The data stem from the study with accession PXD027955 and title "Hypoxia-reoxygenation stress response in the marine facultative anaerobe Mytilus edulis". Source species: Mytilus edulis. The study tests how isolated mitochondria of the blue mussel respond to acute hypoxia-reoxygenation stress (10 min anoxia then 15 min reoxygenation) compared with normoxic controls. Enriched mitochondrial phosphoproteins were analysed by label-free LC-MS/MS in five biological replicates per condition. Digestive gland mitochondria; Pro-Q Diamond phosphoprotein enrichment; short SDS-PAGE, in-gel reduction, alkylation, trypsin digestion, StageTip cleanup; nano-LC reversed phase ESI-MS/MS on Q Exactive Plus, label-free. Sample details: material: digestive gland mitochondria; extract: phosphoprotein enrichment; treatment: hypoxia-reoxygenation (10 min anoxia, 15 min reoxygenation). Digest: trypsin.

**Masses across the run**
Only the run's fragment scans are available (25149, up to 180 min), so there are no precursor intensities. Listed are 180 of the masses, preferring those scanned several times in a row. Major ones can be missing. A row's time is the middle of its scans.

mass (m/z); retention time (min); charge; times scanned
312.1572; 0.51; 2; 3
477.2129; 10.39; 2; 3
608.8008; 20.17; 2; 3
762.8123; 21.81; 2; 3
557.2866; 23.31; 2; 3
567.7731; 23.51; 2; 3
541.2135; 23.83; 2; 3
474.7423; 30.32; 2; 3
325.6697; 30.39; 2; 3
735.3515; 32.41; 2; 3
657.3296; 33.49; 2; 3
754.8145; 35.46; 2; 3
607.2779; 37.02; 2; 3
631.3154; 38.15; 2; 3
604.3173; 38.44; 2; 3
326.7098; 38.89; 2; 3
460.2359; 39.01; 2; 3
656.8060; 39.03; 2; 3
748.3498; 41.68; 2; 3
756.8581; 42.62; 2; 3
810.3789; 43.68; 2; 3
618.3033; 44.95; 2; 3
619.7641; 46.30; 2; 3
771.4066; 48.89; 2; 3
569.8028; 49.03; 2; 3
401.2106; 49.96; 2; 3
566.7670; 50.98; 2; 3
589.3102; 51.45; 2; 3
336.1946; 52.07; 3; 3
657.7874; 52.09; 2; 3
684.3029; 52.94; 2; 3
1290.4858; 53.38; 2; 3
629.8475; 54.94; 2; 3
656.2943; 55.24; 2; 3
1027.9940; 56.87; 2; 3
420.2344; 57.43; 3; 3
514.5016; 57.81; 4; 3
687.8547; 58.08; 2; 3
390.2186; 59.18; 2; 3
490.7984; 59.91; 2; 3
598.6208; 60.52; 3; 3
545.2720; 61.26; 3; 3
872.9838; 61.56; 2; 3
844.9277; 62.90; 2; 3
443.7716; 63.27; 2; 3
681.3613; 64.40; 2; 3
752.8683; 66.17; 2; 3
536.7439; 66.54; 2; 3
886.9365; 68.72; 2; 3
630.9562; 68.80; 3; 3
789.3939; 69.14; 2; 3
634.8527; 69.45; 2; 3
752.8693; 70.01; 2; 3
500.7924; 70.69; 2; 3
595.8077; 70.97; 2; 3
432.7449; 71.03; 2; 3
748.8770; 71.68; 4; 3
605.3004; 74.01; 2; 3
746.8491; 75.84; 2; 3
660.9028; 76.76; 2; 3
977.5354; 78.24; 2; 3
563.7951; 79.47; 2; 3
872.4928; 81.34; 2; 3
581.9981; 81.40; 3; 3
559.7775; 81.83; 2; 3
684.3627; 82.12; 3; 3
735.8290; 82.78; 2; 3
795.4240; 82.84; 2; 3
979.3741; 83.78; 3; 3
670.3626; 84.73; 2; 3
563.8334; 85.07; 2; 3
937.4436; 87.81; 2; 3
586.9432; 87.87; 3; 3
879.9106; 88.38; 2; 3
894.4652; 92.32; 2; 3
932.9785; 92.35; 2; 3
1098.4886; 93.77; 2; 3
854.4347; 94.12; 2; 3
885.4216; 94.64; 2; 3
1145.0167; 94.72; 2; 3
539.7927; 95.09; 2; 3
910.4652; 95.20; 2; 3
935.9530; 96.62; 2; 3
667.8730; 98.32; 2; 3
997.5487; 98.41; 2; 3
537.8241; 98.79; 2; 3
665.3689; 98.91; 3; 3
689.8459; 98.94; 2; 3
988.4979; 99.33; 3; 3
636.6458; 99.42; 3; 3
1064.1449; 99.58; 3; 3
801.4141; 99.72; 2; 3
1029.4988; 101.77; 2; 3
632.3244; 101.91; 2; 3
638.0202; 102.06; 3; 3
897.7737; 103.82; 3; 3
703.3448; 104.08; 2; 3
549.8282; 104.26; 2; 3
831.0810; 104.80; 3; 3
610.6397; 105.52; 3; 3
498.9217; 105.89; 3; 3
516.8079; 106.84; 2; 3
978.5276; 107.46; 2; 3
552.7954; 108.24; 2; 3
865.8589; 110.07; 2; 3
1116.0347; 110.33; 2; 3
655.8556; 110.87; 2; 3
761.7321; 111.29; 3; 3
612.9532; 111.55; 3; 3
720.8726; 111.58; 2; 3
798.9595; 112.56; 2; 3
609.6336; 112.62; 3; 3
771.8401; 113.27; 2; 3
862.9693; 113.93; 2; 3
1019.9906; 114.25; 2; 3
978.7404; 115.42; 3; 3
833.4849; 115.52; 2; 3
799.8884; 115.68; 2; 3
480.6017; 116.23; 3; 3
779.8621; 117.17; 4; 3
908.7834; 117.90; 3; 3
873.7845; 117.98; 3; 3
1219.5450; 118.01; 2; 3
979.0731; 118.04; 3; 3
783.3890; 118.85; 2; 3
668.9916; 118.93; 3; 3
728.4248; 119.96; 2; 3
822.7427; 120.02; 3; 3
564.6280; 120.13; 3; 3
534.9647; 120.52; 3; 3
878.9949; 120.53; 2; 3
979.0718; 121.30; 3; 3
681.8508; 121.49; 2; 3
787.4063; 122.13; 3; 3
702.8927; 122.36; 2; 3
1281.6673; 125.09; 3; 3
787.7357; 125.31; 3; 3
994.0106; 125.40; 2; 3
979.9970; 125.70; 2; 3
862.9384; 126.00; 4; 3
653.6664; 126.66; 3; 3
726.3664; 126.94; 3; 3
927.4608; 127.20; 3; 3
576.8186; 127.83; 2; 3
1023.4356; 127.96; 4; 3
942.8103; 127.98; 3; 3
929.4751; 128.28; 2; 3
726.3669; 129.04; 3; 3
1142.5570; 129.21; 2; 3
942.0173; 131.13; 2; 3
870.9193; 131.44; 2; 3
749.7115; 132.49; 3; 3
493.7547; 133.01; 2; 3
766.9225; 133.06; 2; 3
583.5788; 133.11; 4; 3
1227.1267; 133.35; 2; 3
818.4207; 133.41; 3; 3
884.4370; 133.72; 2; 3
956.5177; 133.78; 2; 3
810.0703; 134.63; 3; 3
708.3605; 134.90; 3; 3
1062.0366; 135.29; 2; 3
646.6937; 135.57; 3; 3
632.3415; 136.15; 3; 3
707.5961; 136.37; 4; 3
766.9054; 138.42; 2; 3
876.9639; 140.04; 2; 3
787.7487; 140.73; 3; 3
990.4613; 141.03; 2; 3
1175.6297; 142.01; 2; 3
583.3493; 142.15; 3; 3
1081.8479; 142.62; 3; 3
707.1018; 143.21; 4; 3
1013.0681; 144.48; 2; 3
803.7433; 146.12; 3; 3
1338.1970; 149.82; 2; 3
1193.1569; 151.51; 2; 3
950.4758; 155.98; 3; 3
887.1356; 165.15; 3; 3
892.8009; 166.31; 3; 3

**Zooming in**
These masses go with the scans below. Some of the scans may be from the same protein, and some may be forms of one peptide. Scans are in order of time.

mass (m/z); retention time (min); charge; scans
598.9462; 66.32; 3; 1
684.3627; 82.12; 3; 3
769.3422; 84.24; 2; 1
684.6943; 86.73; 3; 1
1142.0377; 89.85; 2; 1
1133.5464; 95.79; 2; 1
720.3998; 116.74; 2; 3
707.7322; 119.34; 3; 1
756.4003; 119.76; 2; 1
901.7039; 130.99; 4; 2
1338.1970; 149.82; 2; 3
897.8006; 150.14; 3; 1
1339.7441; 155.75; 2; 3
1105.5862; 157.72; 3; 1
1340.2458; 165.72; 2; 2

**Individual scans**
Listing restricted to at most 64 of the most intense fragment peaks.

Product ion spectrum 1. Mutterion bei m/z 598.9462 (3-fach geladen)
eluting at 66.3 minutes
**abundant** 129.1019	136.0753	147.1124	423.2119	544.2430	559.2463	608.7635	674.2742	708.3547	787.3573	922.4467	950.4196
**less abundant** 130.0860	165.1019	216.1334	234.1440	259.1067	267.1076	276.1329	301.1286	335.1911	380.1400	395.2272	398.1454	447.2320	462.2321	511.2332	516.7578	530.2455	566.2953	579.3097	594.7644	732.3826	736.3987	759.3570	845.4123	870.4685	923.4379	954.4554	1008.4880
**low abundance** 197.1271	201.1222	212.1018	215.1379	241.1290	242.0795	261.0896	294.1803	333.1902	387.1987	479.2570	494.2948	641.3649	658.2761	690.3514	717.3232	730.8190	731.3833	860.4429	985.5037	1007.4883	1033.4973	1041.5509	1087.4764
Best match: TREGN[Deamidated]DLYHEMITSK
Confidence: 98%
Source protein: ATP synthase subunit beta (MEDL_31158, A0A8S3S6H1)
Fragment ions:
  129.1019 y1-18
  130.0860 y1-17
  136.0753 immonium Y
  147.1124 y1
  197.1271 internal IT-18
  215.1379 internal IT
  216.1334 y2-18
  234.1440 y2
  241.1290 b2-17
  261.0896 internal EM
  267.1076 internal HE
  301.1286 internal YH
  335.1911 y3
  380.1400 internal HEM-18
  387.1987 b3
  398.1454 internal HEM
  423.2119 y7^2
  511.2332 internal HEMI
  544.2430 b9^2
  559.2463 b5
  579.3097 y5
  608.7635 b10^2
  674.2742 b6
  690.3514 y6-18
  708.3547 y6
  730.8190 b12^2
  759.3570 a7
  787.3573 b7
  845.4123 y7
  950.4196 b8
  1008.4880 y8
  1087.4764 b9

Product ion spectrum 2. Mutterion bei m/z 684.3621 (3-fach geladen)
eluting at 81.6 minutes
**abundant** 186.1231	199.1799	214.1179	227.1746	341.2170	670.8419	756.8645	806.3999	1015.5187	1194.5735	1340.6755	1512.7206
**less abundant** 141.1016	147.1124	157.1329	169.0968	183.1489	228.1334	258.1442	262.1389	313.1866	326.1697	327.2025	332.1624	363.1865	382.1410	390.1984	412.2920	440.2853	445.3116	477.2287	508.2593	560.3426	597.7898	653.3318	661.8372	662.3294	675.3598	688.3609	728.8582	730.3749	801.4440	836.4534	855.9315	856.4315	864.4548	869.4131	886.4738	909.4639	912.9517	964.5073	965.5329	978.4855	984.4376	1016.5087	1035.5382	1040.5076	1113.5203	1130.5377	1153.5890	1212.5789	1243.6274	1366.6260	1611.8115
Best match: IINVVGDPIDERGPVNTDK
Confidence: 99%
Source protein: ATP synthase subunit beta (MEDL_31158, A0A8S3S6H1)
Fragment ions:
  147.1124 y1
  186.1231 internal NV-28
  199.1799 a2
  214.1179 internal NV
  227.1746 b2
  228.1334 internal IN
  262.1389 y2
  313.1866 internal NVV
  326.1697 internal DPI
  327.2025 internal INV
  341.2170 b3
  363.1865 y3
  412.2920 a4
  440.2853 b4
  477.2287 y4
  508.2593 y9^2
  661.8372 y12-18^2
  662.3294 y12-17^2
  670.8419 y12^2
  730.3749 y7
  756.8645 y14^2
  806.3999 y15^2
  855.9315 y16^2
  856.4315 y16^2 M+1
  886.4738 y8
  912.9517 y17^2
  1015.5187 y9
  1113.5203 y10-17
  1130.5377 y10
  1243.6274 y11
  1340.6755 y12
  1512.7206 y14

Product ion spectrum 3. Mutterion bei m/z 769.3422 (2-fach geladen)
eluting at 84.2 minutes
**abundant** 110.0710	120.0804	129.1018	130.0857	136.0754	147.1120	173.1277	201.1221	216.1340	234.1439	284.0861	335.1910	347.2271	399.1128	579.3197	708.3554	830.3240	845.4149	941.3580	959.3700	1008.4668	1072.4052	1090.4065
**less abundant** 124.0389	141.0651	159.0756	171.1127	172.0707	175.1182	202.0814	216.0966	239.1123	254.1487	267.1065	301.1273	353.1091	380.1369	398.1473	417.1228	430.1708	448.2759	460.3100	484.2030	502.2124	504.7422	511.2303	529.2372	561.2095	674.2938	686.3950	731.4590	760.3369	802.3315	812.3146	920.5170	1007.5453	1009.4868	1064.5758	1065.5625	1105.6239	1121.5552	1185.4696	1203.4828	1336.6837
Relative to scan 1, this peptide measures about 257.15 Da lighter. The peaks in common include scan 1's y1, y2, y3, y5, y6, y7 and y8. Moved by the same mass: that scan's b6 to 417.1228 (b4 here), b9 to 830.3240 (b7 here).
Best match: EGN[Deamidated]DLYHEMITSK
Confidence: 95%
Source protein: ATP synthase subunit beta (MEDL_31158, A0A8S3S6H1)
Fragment ions:
  110.0710 immonium H
  129.1018 y1-18
  130.0857 y1-17
  136.0754 immonium Y
  147.1120 y1
  159.0756 a2
  216.1340 y2-18
  234.1439 y2
  239.1123 internal HE-28
  267.1065 internal HE
  284.0861 b3-18
  301.1273 internal YH
  335.1910 y3
  380.1369 internal HEM-18
  398.1473 internal HEM
  399.1128 b4-18
  417.1228 b4
  430.1708 internal YHE
  448.2759 y4
  504.7422 y8^2
  511.2303 internal HEMI
  529.2372 internal DLYH
  561.2095 internal YHEM
  579.3197 y5
  708.3554 y6
  760.3369 prec-18^2
  802.3315 a7
  812.3146 b7-18
  830.3240 b7
  845.4149 y7
  941.3580 b8-18
  959.3700 b8
  1008.4668 y8
  1072.4052 b9-18
  1090.4065 b9
  1121.5552 y9
  1185.4696 b10-18
  1203.4828 b10

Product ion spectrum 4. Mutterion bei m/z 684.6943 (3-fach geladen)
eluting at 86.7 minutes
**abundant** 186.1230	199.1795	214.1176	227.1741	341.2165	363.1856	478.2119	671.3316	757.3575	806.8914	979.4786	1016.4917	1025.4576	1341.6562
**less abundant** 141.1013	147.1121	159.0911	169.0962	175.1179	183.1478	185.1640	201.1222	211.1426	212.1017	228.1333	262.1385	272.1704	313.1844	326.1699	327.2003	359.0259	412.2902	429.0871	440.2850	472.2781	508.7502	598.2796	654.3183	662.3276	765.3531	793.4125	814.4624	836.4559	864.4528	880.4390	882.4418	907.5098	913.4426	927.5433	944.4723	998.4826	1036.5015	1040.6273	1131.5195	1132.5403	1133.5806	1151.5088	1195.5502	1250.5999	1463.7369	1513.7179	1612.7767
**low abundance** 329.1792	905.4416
Against scan 2, the neutral mass is about 1.00 Da heavier. Recurring here: that scan's b2, b3, b4, y1, y2 and y3. Moved by the same mass, divided by the ion's charge: scan 2's y9^2 to 508.7502, y10 to 1131.5195, y12 to 1341.6562, y12^2 to 671.3316, y14 to 1513.7179.
Best match: IINVVGDPIDERGPVN[Deamidated]TDK
Confidence: 99%
Source protein: ATP synthase subunit beta (MEDL_31158, A0A8S3S6H1)
Fragment ions:
  147.1121 y1
  183.1478 internal PI-28
  186.1230 internal NV-28
  199.1795 a2
  211.1426 internal PI
  214.1176 internal NV
  227.1741 b2
  228.1333 internal IN
  262.1385 y2
  313.1844 internal NVV
  326.1699 internal DPI
  327.2003 internal INV
  341.2165 b3
  363.1856 y3
  412.2902 a4
  440.2850 b4
  478.2119 y4
  508.7502 y9^2
  662.3276 y12-18^2
  671.3316 y12^2
  757.3575 y14^2
  806.8914 y15^2
  913.4426 y17^2
  944.4723 b18-18^2
  998.4826 y9-18
  1016.4917 y9
  1131.5195 y10
  1341.6562 y12
  1513.7179 y14
  1612.7767 y15

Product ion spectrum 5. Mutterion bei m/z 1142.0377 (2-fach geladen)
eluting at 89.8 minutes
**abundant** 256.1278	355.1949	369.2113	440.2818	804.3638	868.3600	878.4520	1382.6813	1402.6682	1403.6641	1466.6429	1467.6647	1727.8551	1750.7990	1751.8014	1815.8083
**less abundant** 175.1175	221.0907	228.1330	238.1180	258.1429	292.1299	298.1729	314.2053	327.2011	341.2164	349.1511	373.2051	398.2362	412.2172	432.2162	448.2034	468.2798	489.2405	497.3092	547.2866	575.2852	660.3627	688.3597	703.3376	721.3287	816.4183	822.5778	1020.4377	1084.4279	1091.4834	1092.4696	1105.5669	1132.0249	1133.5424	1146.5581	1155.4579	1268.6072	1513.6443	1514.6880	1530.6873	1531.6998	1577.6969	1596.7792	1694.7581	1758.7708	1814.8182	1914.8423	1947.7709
Best match: IPSAVGYQPTLATDM[Oxidation]GTMQER with an M+1 precursor
Confidence: 80%
Other possibilities: IPSAVGYQ[Deamidated]PTLATDM[Oxidation]GTMQER, probability 10%
Source protein: ATP synthase subunit beta (MEDL_31158, A0A8S3S6H1)
Fragment ions under the best match:
  175.1175 y1
  228.1330 internal AVG
  238.1180 internal PSA-18
  256.1278 internal PSA
  258.1429 internal SAV
  298.1729 b3
  341.2164 a4
  355.1949 internal PSAV
  369.2113 b4
  412.2172 internal PSAVG
  432.2162 y3
  440.2818 a5
  468.2798 b5
  660.3627 a7
  688.3597 b7
  721.3287 y6
  804.3638 y7-64
  816.4183 b8
  868.3600 y7
  1020.4377 y9-64
  1084.4279 y9
  1155.4579 y10
  1466.6429 y13
  1577.6969 y14-17
  1750.7990 y16-64
  1751.8014 y16-64 M+1
  1814.8182 y16
  1815.8083 y16 M+1

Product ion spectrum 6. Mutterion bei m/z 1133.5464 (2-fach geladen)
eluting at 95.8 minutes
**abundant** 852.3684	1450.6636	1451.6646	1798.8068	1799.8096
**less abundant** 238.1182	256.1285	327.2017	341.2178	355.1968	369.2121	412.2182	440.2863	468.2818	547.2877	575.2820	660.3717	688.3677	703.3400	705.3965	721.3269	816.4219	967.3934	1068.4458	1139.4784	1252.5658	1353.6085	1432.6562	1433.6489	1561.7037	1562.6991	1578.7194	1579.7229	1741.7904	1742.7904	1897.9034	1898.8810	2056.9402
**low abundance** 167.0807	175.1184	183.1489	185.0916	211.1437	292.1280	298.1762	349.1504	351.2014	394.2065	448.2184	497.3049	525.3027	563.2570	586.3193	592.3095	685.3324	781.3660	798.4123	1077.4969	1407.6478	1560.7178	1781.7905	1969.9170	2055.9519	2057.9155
Best match: IPSAVGYQPTLATDMGTMQER
Confidence: 99%
Source protein: ATP synthase subunit beta (MEDL_31158, A0A8S3S6H1)
Fragment ions:
  167.0807 internal PS-18
  175.1184 y1
  183.1489 a2
  185.0916 internal PS
  211.1437 b2
  238.1182 internal PSA-18
  256.1285 internal PSA
  292.1280 internal YQ
  298.1762 b3
  341.2178 a4
  349.1504 internal GYQ
  351.2014 b4-18
  355.1968 internal PSAV
  369.2121 b4
  412.2182 internal PSAVG
  440.2863 a5
  448.2184 internal VGYQ
  468.2818 b5
  497.3049 a6
  525.3027 b6
  563.2570 y4
  575.2820 internal PSAVGY
  660.3717 a7
  688.3677 b7
  721.3269 y6
  798.4123 b8-18
  816.4219 b8
  852.3684 y7
  967.3934 y8
  1068.4458 y9
  1139.4784 y10
  1252.5658 y11
  1353.6085 y12
  1432.6562 y13-18
  1433.6489 y13-17
  1450.6636 y13
  1451.6646 y13 M+1
  1560.7178 y14-18
  1561.7037 y14-17
  1562.6991 y14-17 M+1
  1578.7194 y14
  1579.7229 y14 M+1
  1741.7904 y15
  1742.7904 y15 M+1
  1781.7905 y16-17
  1798.8068 y16
  1799.8096 y16 M+1
  2055.9519 y19
  2056.9402 y19 M+1

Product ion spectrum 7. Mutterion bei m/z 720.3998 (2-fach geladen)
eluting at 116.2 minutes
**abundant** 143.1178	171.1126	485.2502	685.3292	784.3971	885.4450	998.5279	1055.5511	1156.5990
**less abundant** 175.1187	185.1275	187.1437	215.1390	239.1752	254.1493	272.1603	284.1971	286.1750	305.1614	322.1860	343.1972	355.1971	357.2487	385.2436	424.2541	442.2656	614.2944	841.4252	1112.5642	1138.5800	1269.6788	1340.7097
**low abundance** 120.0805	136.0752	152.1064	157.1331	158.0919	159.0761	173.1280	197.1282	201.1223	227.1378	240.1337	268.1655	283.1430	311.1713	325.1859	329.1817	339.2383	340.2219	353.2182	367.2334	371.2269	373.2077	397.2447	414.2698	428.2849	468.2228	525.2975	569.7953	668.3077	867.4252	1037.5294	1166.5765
Best match: VALTGLTVAEYFR
Confidence: 99%
Source protein: ATP synthase subunit beta (MEDL_31158, A0A8S3S6H1)
Fragment ions:
  120.0805 immonium F
  136.0752 immonium Y
  143.1178 a2
  157.1331 internal AL-28
  158.0919 y1-17
  159.0761 internal TG
  171.1126 b2
  173.1280 internal TV-28
  175.1187 y1
  185.1275 internal AL
  187.1437 internal LT-28
  197.1282 internal LT-18
  201.1223 internal TV
  215.1390 internal LT
  254.1493 internal LTG-18
  268.1655 internal ALT-18
  272.1603 internal LTG
  284.1971 b3
  286.1750 internal ALT
  305.1614 y2-17
  322.1860 y2
  343.1972 internal ALTG
  357.2487 a4
  367.2334 b4-18
  371.2269 internal GLTV
  373.2077 internal TGLT
  385.2436 b4
  414.2698 a5
  424.2541 b5-18
  442.2656 b5
  468.2228 y3-17
  485.2502 y3
  569.7953 y10-18^2
  614.2944 y4
  668.3077 y5-17
  685.3292 y5
  784.3971 y6
  885.4450 y7
  998.5279 y8
  1055.5511 y9
  1138.5800 y10-18
  1156.5990 y10
  1269.6788 y11
  1340.7097 y12

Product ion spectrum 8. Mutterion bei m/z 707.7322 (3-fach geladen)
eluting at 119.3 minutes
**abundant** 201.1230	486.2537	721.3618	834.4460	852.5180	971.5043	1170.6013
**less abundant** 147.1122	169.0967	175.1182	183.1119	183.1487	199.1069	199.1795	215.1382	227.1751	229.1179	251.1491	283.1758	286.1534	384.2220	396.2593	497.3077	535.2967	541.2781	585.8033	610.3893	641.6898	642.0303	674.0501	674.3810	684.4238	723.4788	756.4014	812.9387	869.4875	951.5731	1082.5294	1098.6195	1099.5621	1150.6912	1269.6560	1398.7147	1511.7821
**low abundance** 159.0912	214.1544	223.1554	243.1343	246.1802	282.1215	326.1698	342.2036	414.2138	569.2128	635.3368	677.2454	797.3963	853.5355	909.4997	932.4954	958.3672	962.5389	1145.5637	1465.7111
Best match: TPK[Carbamidomethyl]LILEVAQHLGENFVR
Confidence: 90%
Source protein: ATP synthase subunit beta (MEDL_31158, A0A8S3S6H1)
Fragment ions:
  175.1182 y1
  199.1069 b2
  199.1795 internal LI-28
  201.1230 internal EV-28
  215.1382 internal LE-28
  223.1554 internal HL-28
  227.1751 internal LI
  229.1179 internal EV
  243.1343 internal LE
  251.1491 internal HL
  283.1758 internal PK[Carbamidomethyl]
  342.2036 internal LEV
  384.2220 b3
  396.2593 internal PK[Carbamidomethyl]L
  486.2537 y8^2
  497.3077 b4
  535.2967 y4
  541.2781 y9-18^2
  585.8033 y10^2
  610.3893 b5
  635.3368 y11^2
  674.0501 y17^3
  674.3810 y17^3 M+1
  721.3618 y6
  723.4788 b6
  756.4014 y13^2
  812.9387 y14^2
  834.4460 y7
  852.5180 b7
  869.4875 y15^2
  951.5731 b8
  971.5043 y8
  1082.5294 y9-17
  1099.5621 y9
  1150.6912 b10
  1170.6013 y10
  1269.6560 y11
  1398.7147 y12
  1511.7821 y13

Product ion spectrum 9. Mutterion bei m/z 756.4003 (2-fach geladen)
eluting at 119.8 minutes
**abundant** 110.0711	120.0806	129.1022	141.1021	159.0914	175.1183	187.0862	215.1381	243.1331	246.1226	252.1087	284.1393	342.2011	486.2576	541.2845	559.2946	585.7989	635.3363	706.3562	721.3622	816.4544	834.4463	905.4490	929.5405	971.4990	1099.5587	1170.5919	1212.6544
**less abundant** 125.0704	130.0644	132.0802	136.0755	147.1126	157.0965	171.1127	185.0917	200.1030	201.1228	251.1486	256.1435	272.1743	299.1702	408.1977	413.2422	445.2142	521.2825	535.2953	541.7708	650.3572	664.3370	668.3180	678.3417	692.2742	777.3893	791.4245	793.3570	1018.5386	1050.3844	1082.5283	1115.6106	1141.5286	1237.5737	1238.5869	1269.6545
Relative to scan 8, this peptide measures about 609.39 Da lighter. The peaks in common include scan 8's y7, y8, y8^2, y9, y10, y10^2, y11 and y11^2. Moved by the same mass: scan 8's b7 to 243.1331 (b2 here).
Best match: LEVAQHLGENFVR
Confidence: 99%
Source protein: ATP synthase subunit beta (MEDL_31158, A0A8S3S6H1)
Fragment ions:
  110.0711 immonium H
  120.0806 immonium F
  171.1127 internal VA
  175.1183 y1
  200.1030 internal AQ
  215.1381 a2
  243.1331 b2
  251.1486 internal HL
  299.1702 internal VAQ
  342.2011 b3
  413.2422 b4
  486.2576 y8^2
  535.2953 y4
  541.2845 y9-18^2
  541.7708 y9-17^2
  585.7989 y10^2
  635.3363 y11^2
  664.3370 y5
  721.3622 y6
  834.4463 y7
  971.4990 y8
  1082.5283 y9-17
  1099.5587 y9
  1170.5919 y10
  1269.6545 y11

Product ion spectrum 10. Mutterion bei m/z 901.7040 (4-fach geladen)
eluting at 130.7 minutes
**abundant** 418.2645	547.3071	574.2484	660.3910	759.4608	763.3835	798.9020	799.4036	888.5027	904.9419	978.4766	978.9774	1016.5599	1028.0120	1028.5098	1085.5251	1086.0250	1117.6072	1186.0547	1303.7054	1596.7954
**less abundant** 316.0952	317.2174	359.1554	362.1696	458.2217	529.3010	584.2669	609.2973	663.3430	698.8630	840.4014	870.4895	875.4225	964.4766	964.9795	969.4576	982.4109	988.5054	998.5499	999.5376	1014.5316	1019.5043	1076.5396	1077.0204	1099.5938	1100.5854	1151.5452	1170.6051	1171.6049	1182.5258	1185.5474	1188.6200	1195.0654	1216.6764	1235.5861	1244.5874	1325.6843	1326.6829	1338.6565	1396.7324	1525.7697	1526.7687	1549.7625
Best match: GPVNTDKYLSIHAEAPDFVDMSVTQEVLETGIK
Confidence: 99%
Source protein: a variant or close relative of ATP synthase subunit beta (MEDL_31158, A0A8S3S6H1)
Fragment ions:
  317.2174 y3
  359.1554 internal TQE
  362.1696 internal DFV
  418.2645 y4
  458.2217 internal VTQE
  529.3010 y5-18
  547.3071 y5
  574.2484 internal PDFVD
  584.2669 b6
  660.3910 y6
  663.3430 b12^2
  698.8630 b13^2
  759.4608 y7
  763.3835 b14^2
  798.9020 b15^2
  799.4036 b15^2 M+1
  870.4895 y8-18
  875.4225 b8
  888.5027 y8
  904.9419 b17^2
  978.4766 b18^2
  978.9774 b18^2 M+1
  988.5054 b9
  998.5499 y9-18
  999.5376 y9-17
  1016.5599 y9
  1019.5043 b19-17^2
  1028.0120 b19^2
  1028.5098 b19^2 M+1
  1085.5251 b20^2
  1086.0250 b20^2 M+1
  1099.5938 y10-18
  1100.5854 y10-17
  1117.6072 y10
  1170.6051 b11-18
  1171.6049 b11-17
  1185.5474 b22-18^2
  1186.0547 b22-17^2
  1188.6200 b11
  1216.6764 y11
  1235.5861 b23-17^2
  1303.7054 y12
  1325.6843 b12
  1326.6829 b12 M+1
  1525.7697 b14
  1526.7687 b14 M+1
  1549.7625 y14
  1596.7954 b15

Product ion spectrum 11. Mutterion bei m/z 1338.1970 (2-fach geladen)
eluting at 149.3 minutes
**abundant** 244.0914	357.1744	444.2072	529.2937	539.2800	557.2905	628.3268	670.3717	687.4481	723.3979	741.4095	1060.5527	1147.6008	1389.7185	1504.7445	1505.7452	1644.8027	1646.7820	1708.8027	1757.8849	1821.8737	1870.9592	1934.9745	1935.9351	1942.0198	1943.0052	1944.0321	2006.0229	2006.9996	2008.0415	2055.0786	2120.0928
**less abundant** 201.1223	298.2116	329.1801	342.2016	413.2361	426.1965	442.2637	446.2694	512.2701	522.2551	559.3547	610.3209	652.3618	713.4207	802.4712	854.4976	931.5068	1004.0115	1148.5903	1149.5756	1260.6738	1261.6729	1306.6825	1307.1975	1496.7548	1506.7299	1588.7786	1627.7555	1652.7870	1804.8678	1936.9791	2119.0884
Best match: SLQDIIAILGM[Oxidation]DELSEEDKLTVAR
Confidence: 99%
Source protein: ATP synthase subunit beta (MEDL_31158, A0A8S3S6H1)
Fragment ions:
  201.1223 b2
  244.0914 internal QD
  298.2116 internal IIA
  329.1801 b3
  342.2016 internal DII
  357.1744 internal LQD
  413.2361 internal DIIA
  426.1965 b4-18
  444.2072 b4
  446.2694 y4
  529.2937 a5
  539.2800 b5-18
  557.2905 b5
  559.3547 y5
  652.3618 b6-18
  670.3717 b6
  687.4481 y6
  713.4207 a7
  723.3979 b7-18
  741.4095 b7
  802.4712 y7
  854.4976 b8
  931.5068 y8
  1060.5527 y9
  1147.6008 y10
  1260.6738 y11
  1261.6729 y11 M+1
  1389.7185 y12
  1504.7445 y13
  1505.7452 y13 M+1
  1644.8027 y15-64
  1708.8027 y15
  1757.8849 y16-64
  1804.8678 y16-17
  1821.8737 y16
  1870.9592 y17-64
  1934.9745 y17
  2006.0229 y18
  2055.0786 y19-64
  2119.0884 y19

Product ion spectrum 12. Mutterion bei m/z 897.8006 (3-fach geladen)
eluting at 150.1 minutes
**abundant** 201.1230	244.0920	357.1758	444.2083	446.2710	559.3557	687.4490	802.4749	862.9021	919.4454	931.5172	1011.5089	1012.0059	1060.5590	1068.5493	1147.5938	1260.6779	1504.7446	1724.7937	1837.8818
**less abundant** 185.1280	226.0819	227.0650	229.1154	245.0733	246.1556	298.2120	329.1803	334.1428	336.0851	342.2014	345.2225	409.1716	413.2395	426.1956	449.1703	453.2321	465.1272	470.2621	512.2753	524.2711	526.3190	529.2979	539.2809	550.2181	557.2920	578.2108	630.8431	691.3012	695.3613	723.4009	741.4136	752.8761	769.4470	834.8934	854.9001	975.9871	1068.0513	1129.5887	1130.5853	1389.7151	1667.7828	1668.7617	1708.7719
Relative to scan 11, the neutral mass is about 16.00 Da heavier. Shared peaks include scan 11's y6, y7, y8, y9, y10, y11, y12 and y13. Moved by the same mass: scan 11's y15 to 1724.7937, y16 to 1837.8818.
Best match: SLQDIIAILGM[Dioxidation]DELSEEDKLTVAR
Confidence: 85%
Other possibilities: something unlisted, probability 15%
Source protein: ATP synthase subunit beta (MEDL_31158, A0A8S3S6H1)
Fragment ions:
  185.1280 internal IA
  201.1230 b2
  244.0920 internal QD
  246.1556 y2
  298.2120 internal IIA
  329.1803 b3
  334.1428 internal LGM[Dioxidation]
  336.0851 internal GM[Dioxidation]D
  342.2014 internal DII
  345.2225 y3
  357.1758 internal LQD
  413.2395 internal DIIA
  426.1956 b4-18
  444.2083 b4
  446.2710 y4
  449.1703 internal LGM[Dioxidation]D
  465.1272 internal GM[Dioxidation]DE
  470.2621 internal LQDI
  529.2979 a5
  539.2809 b5-18
  557.2920 b5
  559.3557 y5
  630.8431 y11^2
  687.4490 y6
  695.3613 y12^2
  723.4009 b7-18
  741.4136 b7
  752.8761 y13^2
  802.4749 y7
  862.9021 y15^2
  919.4454 y16^2
  931.5172 y8
  975.9871 y17^2
  1011.5089 y18^2
  1012.0059 y18^2 M+1
  1060.5590 y9
  1068.0513 y19^2
  1068.5493 y19^2 M+1
  1129.5887 y10-18
  1130.5853 y10-18 M+1
  1147.5938 y10
  1260.6779 y11
  1389.7151 y12
  1504.7446 y13
  1667.7828 y14
  1724.7937 y15
  1837.8818 y16

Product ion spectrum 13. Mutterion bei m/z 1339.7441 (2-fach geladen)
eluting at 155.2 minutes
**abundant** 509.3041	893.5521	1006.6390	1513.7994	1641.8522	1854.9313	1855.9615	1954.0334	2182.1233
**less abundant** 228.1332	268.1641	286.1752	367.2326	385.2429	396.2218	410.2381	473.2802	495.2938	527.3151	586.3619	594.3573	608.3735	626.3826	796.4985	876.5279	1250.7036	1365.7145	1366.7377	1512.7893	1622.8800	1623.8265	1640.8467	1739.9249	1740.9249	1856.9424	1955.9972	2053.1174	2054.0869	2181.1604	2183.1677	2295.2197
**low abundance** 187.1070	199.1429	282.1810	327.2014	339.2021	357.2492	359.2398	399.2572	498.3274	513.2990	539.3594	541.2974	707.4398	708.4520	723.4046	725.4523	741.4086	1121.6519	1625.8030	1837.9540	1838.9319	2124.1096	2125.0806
Best match: VVSVIGAVVDVQFDEDLPPILNALR
Confidence: 99%
Source protein: ATP synthase subunit beta (MEDL_31158, A0A8S3S6H1)
Fragment ions:
  187.1070 internal VS
  199.1429 b2
  228.1332 internal VQ
  268.1641 b3-18
  286.1752 b3
  327.2014 internal GAVV
  357.2492 a4
  359.2398 y3
  367.2326 b4-18
  385.2429 b4
  399.2572 internal VSVI
  473.2802 y4
  498.3274 b5
  509.3041 internal PILNA
  586.3619 y5
  608.3735 b7-18
  626.3826 b7
  707.4398 b8-18
  725.4523 b8
  796.4985 y7
  876.5279 y8-17
  893.5521 y8
  1006.6390 y9
  1121.6519 y10
  1250.7036 y11
  1365.7145 y12
  1512.7893 y13
  1513.7994 y13 M+1
  1622.8800 y14-18
  1623.8265 y14-17
  1640.8467 y14
  1641.8522 y14 M+1
  1739.9249 y15
  1740.9249 y15 M+1
  1837.9540 y16-17
  1854.9313 y16
  1954.0334 y17
  2053.1174 y18
  2124.1096 y19
  2181.1604 y20

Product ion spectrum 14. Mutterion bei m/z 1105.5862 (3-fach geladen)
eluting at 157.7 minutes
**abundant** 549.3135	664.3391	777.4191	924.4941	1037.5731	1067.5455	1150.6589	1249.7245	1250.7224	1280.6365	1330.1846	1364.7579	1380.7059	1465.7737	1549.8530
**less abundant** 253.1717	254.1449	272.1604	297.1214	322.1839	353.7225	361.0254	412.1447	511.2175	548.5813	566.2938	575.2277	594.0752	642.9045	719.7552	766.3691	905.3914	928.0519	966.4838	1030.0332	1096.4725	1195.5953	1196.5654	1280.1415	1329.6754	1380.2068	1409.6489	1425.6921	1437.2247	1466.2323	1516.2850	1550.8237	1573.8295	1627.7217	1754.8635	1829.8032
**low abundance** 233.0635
Best match: VALTGLTVAEYFRDVEGQ[Deamidated]DVLLFIDNIFR
Confidence: 75%
Other possibilities: VALTGLTVAEYFRDVEGQDVLLFIDNIFR with an M+1 precursor, probability 10%; something unlisted, probability 15%
Source protein: ATP synthase subunit beta (MEDL_31158, A0A8S3S6H1)
Fragment ions under the best match:
  272.1604 internal LTG
  322.1839 y2
  511.2175 internal AEYF
  549.3135 y4
  664.3391 y5
  777.4191 y6
  924.4941 y7
  1037.5731 y8
  1150.6589 y9
  1249.7245 y10
  1250.7224 y10 M+1
  1280.6365 y21^2
  1330.1846 y22^2
  1364.7579 y11
  1380.7059 y23^2
  1437.2247 y24^2
  1465.7737 y25^2
  1516.2850 y26^2
  1550.8237 y13

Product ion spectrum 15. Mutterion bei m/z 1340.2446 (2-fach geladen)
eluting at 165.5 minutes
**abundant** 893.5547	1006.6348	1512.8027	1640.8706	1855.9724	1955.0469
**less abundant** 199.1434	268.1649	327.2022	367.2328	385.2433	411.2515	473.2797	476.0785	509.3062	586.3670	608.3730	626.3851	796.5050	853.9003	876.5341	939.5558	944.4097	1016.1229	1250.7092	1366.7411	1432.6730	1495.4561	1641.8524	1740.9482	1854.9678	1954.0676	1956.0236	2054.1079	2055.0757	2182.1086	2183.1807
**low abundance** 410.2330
Best match: VVSVIGAVVDVQFDEDLPPILNALR with an M+1 precursor
Confidence: 90%
Source protein: ATP synthase subunit beta (MEDL_31158, A0A8S3S6H1)
Fragment ions:
  199.1434 b2
  268.1649 b3-18
  327.2022 internal GAVV
  367.2328 b4-18
  385.2433 b4
  473.2797 y4
  509.3062 internal PILNA
  586.3670 y5
  608.3730 b7-18
  626.3851 b7
  796.5050 y7
  876.5341 y8-17
  893.5547 y8
  939.5558 b10
  1006.6348 y9
  1250.7092 y11
  1512.8027 y13
  1640.8706 y14
  1854.9678 y16
  1855.9724 y16 M+1

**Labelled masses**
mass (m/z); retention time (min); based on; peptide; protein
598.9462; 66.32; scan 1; TREGN[Deamidated]DLYHEMITSK; ATP synthase subunit beta (A0A8S3S6H1)
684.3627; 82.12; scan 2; IINVVGDPIDERGPVNTDK; ATP synthase subunit beta (A0A8S3S6H1)
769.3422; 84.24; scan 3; EGN[Deamidated]DLYHEMITSK; ATP synthase subunit beta (A0A8S3S6H1)
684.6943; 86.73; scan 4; IINVVGDPIDERGPVN[Deamidated]TDK; ATP synthase subunit beta (A0A8S3S6H1)
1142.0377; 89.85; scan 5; IPSAVGYQPTLATDM[Oxidation]GTMQER with an M+1 precursor (uncertain); ATP synthase subunit beta (A0A8S3S6H1)
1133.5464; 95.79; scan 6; IPSAVGYQPTLATDMGTMQER; ATP synthase subunit beta (A0A8S3S6H1)
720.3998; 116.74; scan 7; VALTGLTVAEYFR; ATP synthase subunit beta (A0A8S3S6H1)
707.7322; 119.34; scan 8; TPK[Carbamidomethyl]LILEVAQHLGENFVR; ATP synthase subunit beta (A0A8S3S6H1)
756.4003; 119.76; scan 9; LEVAQHLGENFVR; ATP synthase subunit beta (A0A8S3S6H1)
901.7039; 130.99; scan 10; GPVNTDKYLSIHAEAPDFVDMSVTQEVLETGIK; a variant or close relative of ATP synthase subunit beta (A0A8S3S6H1)
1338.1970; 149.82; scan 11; SLQDIIAILGM[Oxidation]DELSEEDKLTVAR; ATP synthase subunit beta (A0A8S3S6H1)
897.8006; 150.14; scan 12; SLQDIIAILGM[Dioxidation]DELSEEDKLTVAR; ATP synthase subunit beta (A0A8S3S6H1)
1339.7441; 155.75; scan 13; VVSVIGAVVDVQFDEDLPPILNALR; ATP synthase subunit beta (A0A8S3S6H1)
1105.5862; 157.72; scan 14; VALTGLTVAEYFRDVEGQ[Deamidated]DVLLFIDNIFR (modification uncertain); ATP synthase subunit beta (A0A8S3S6H1)
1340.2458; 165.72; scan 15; VVSVIGAVVDVQFDEDLPPILNALR with an M+1 precursor; ATP synthase subunit beta (A0A8S3S6H1)

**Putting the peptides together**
- Scans 1, 2, 3, 4, 5, 6, 7, 8, 9, 10, 11, 12, 13, 14 and 15: 11 peptides of ATP synthase subunit beta (MEDL_31158, A0A8S3S6H1) or of its close relatives.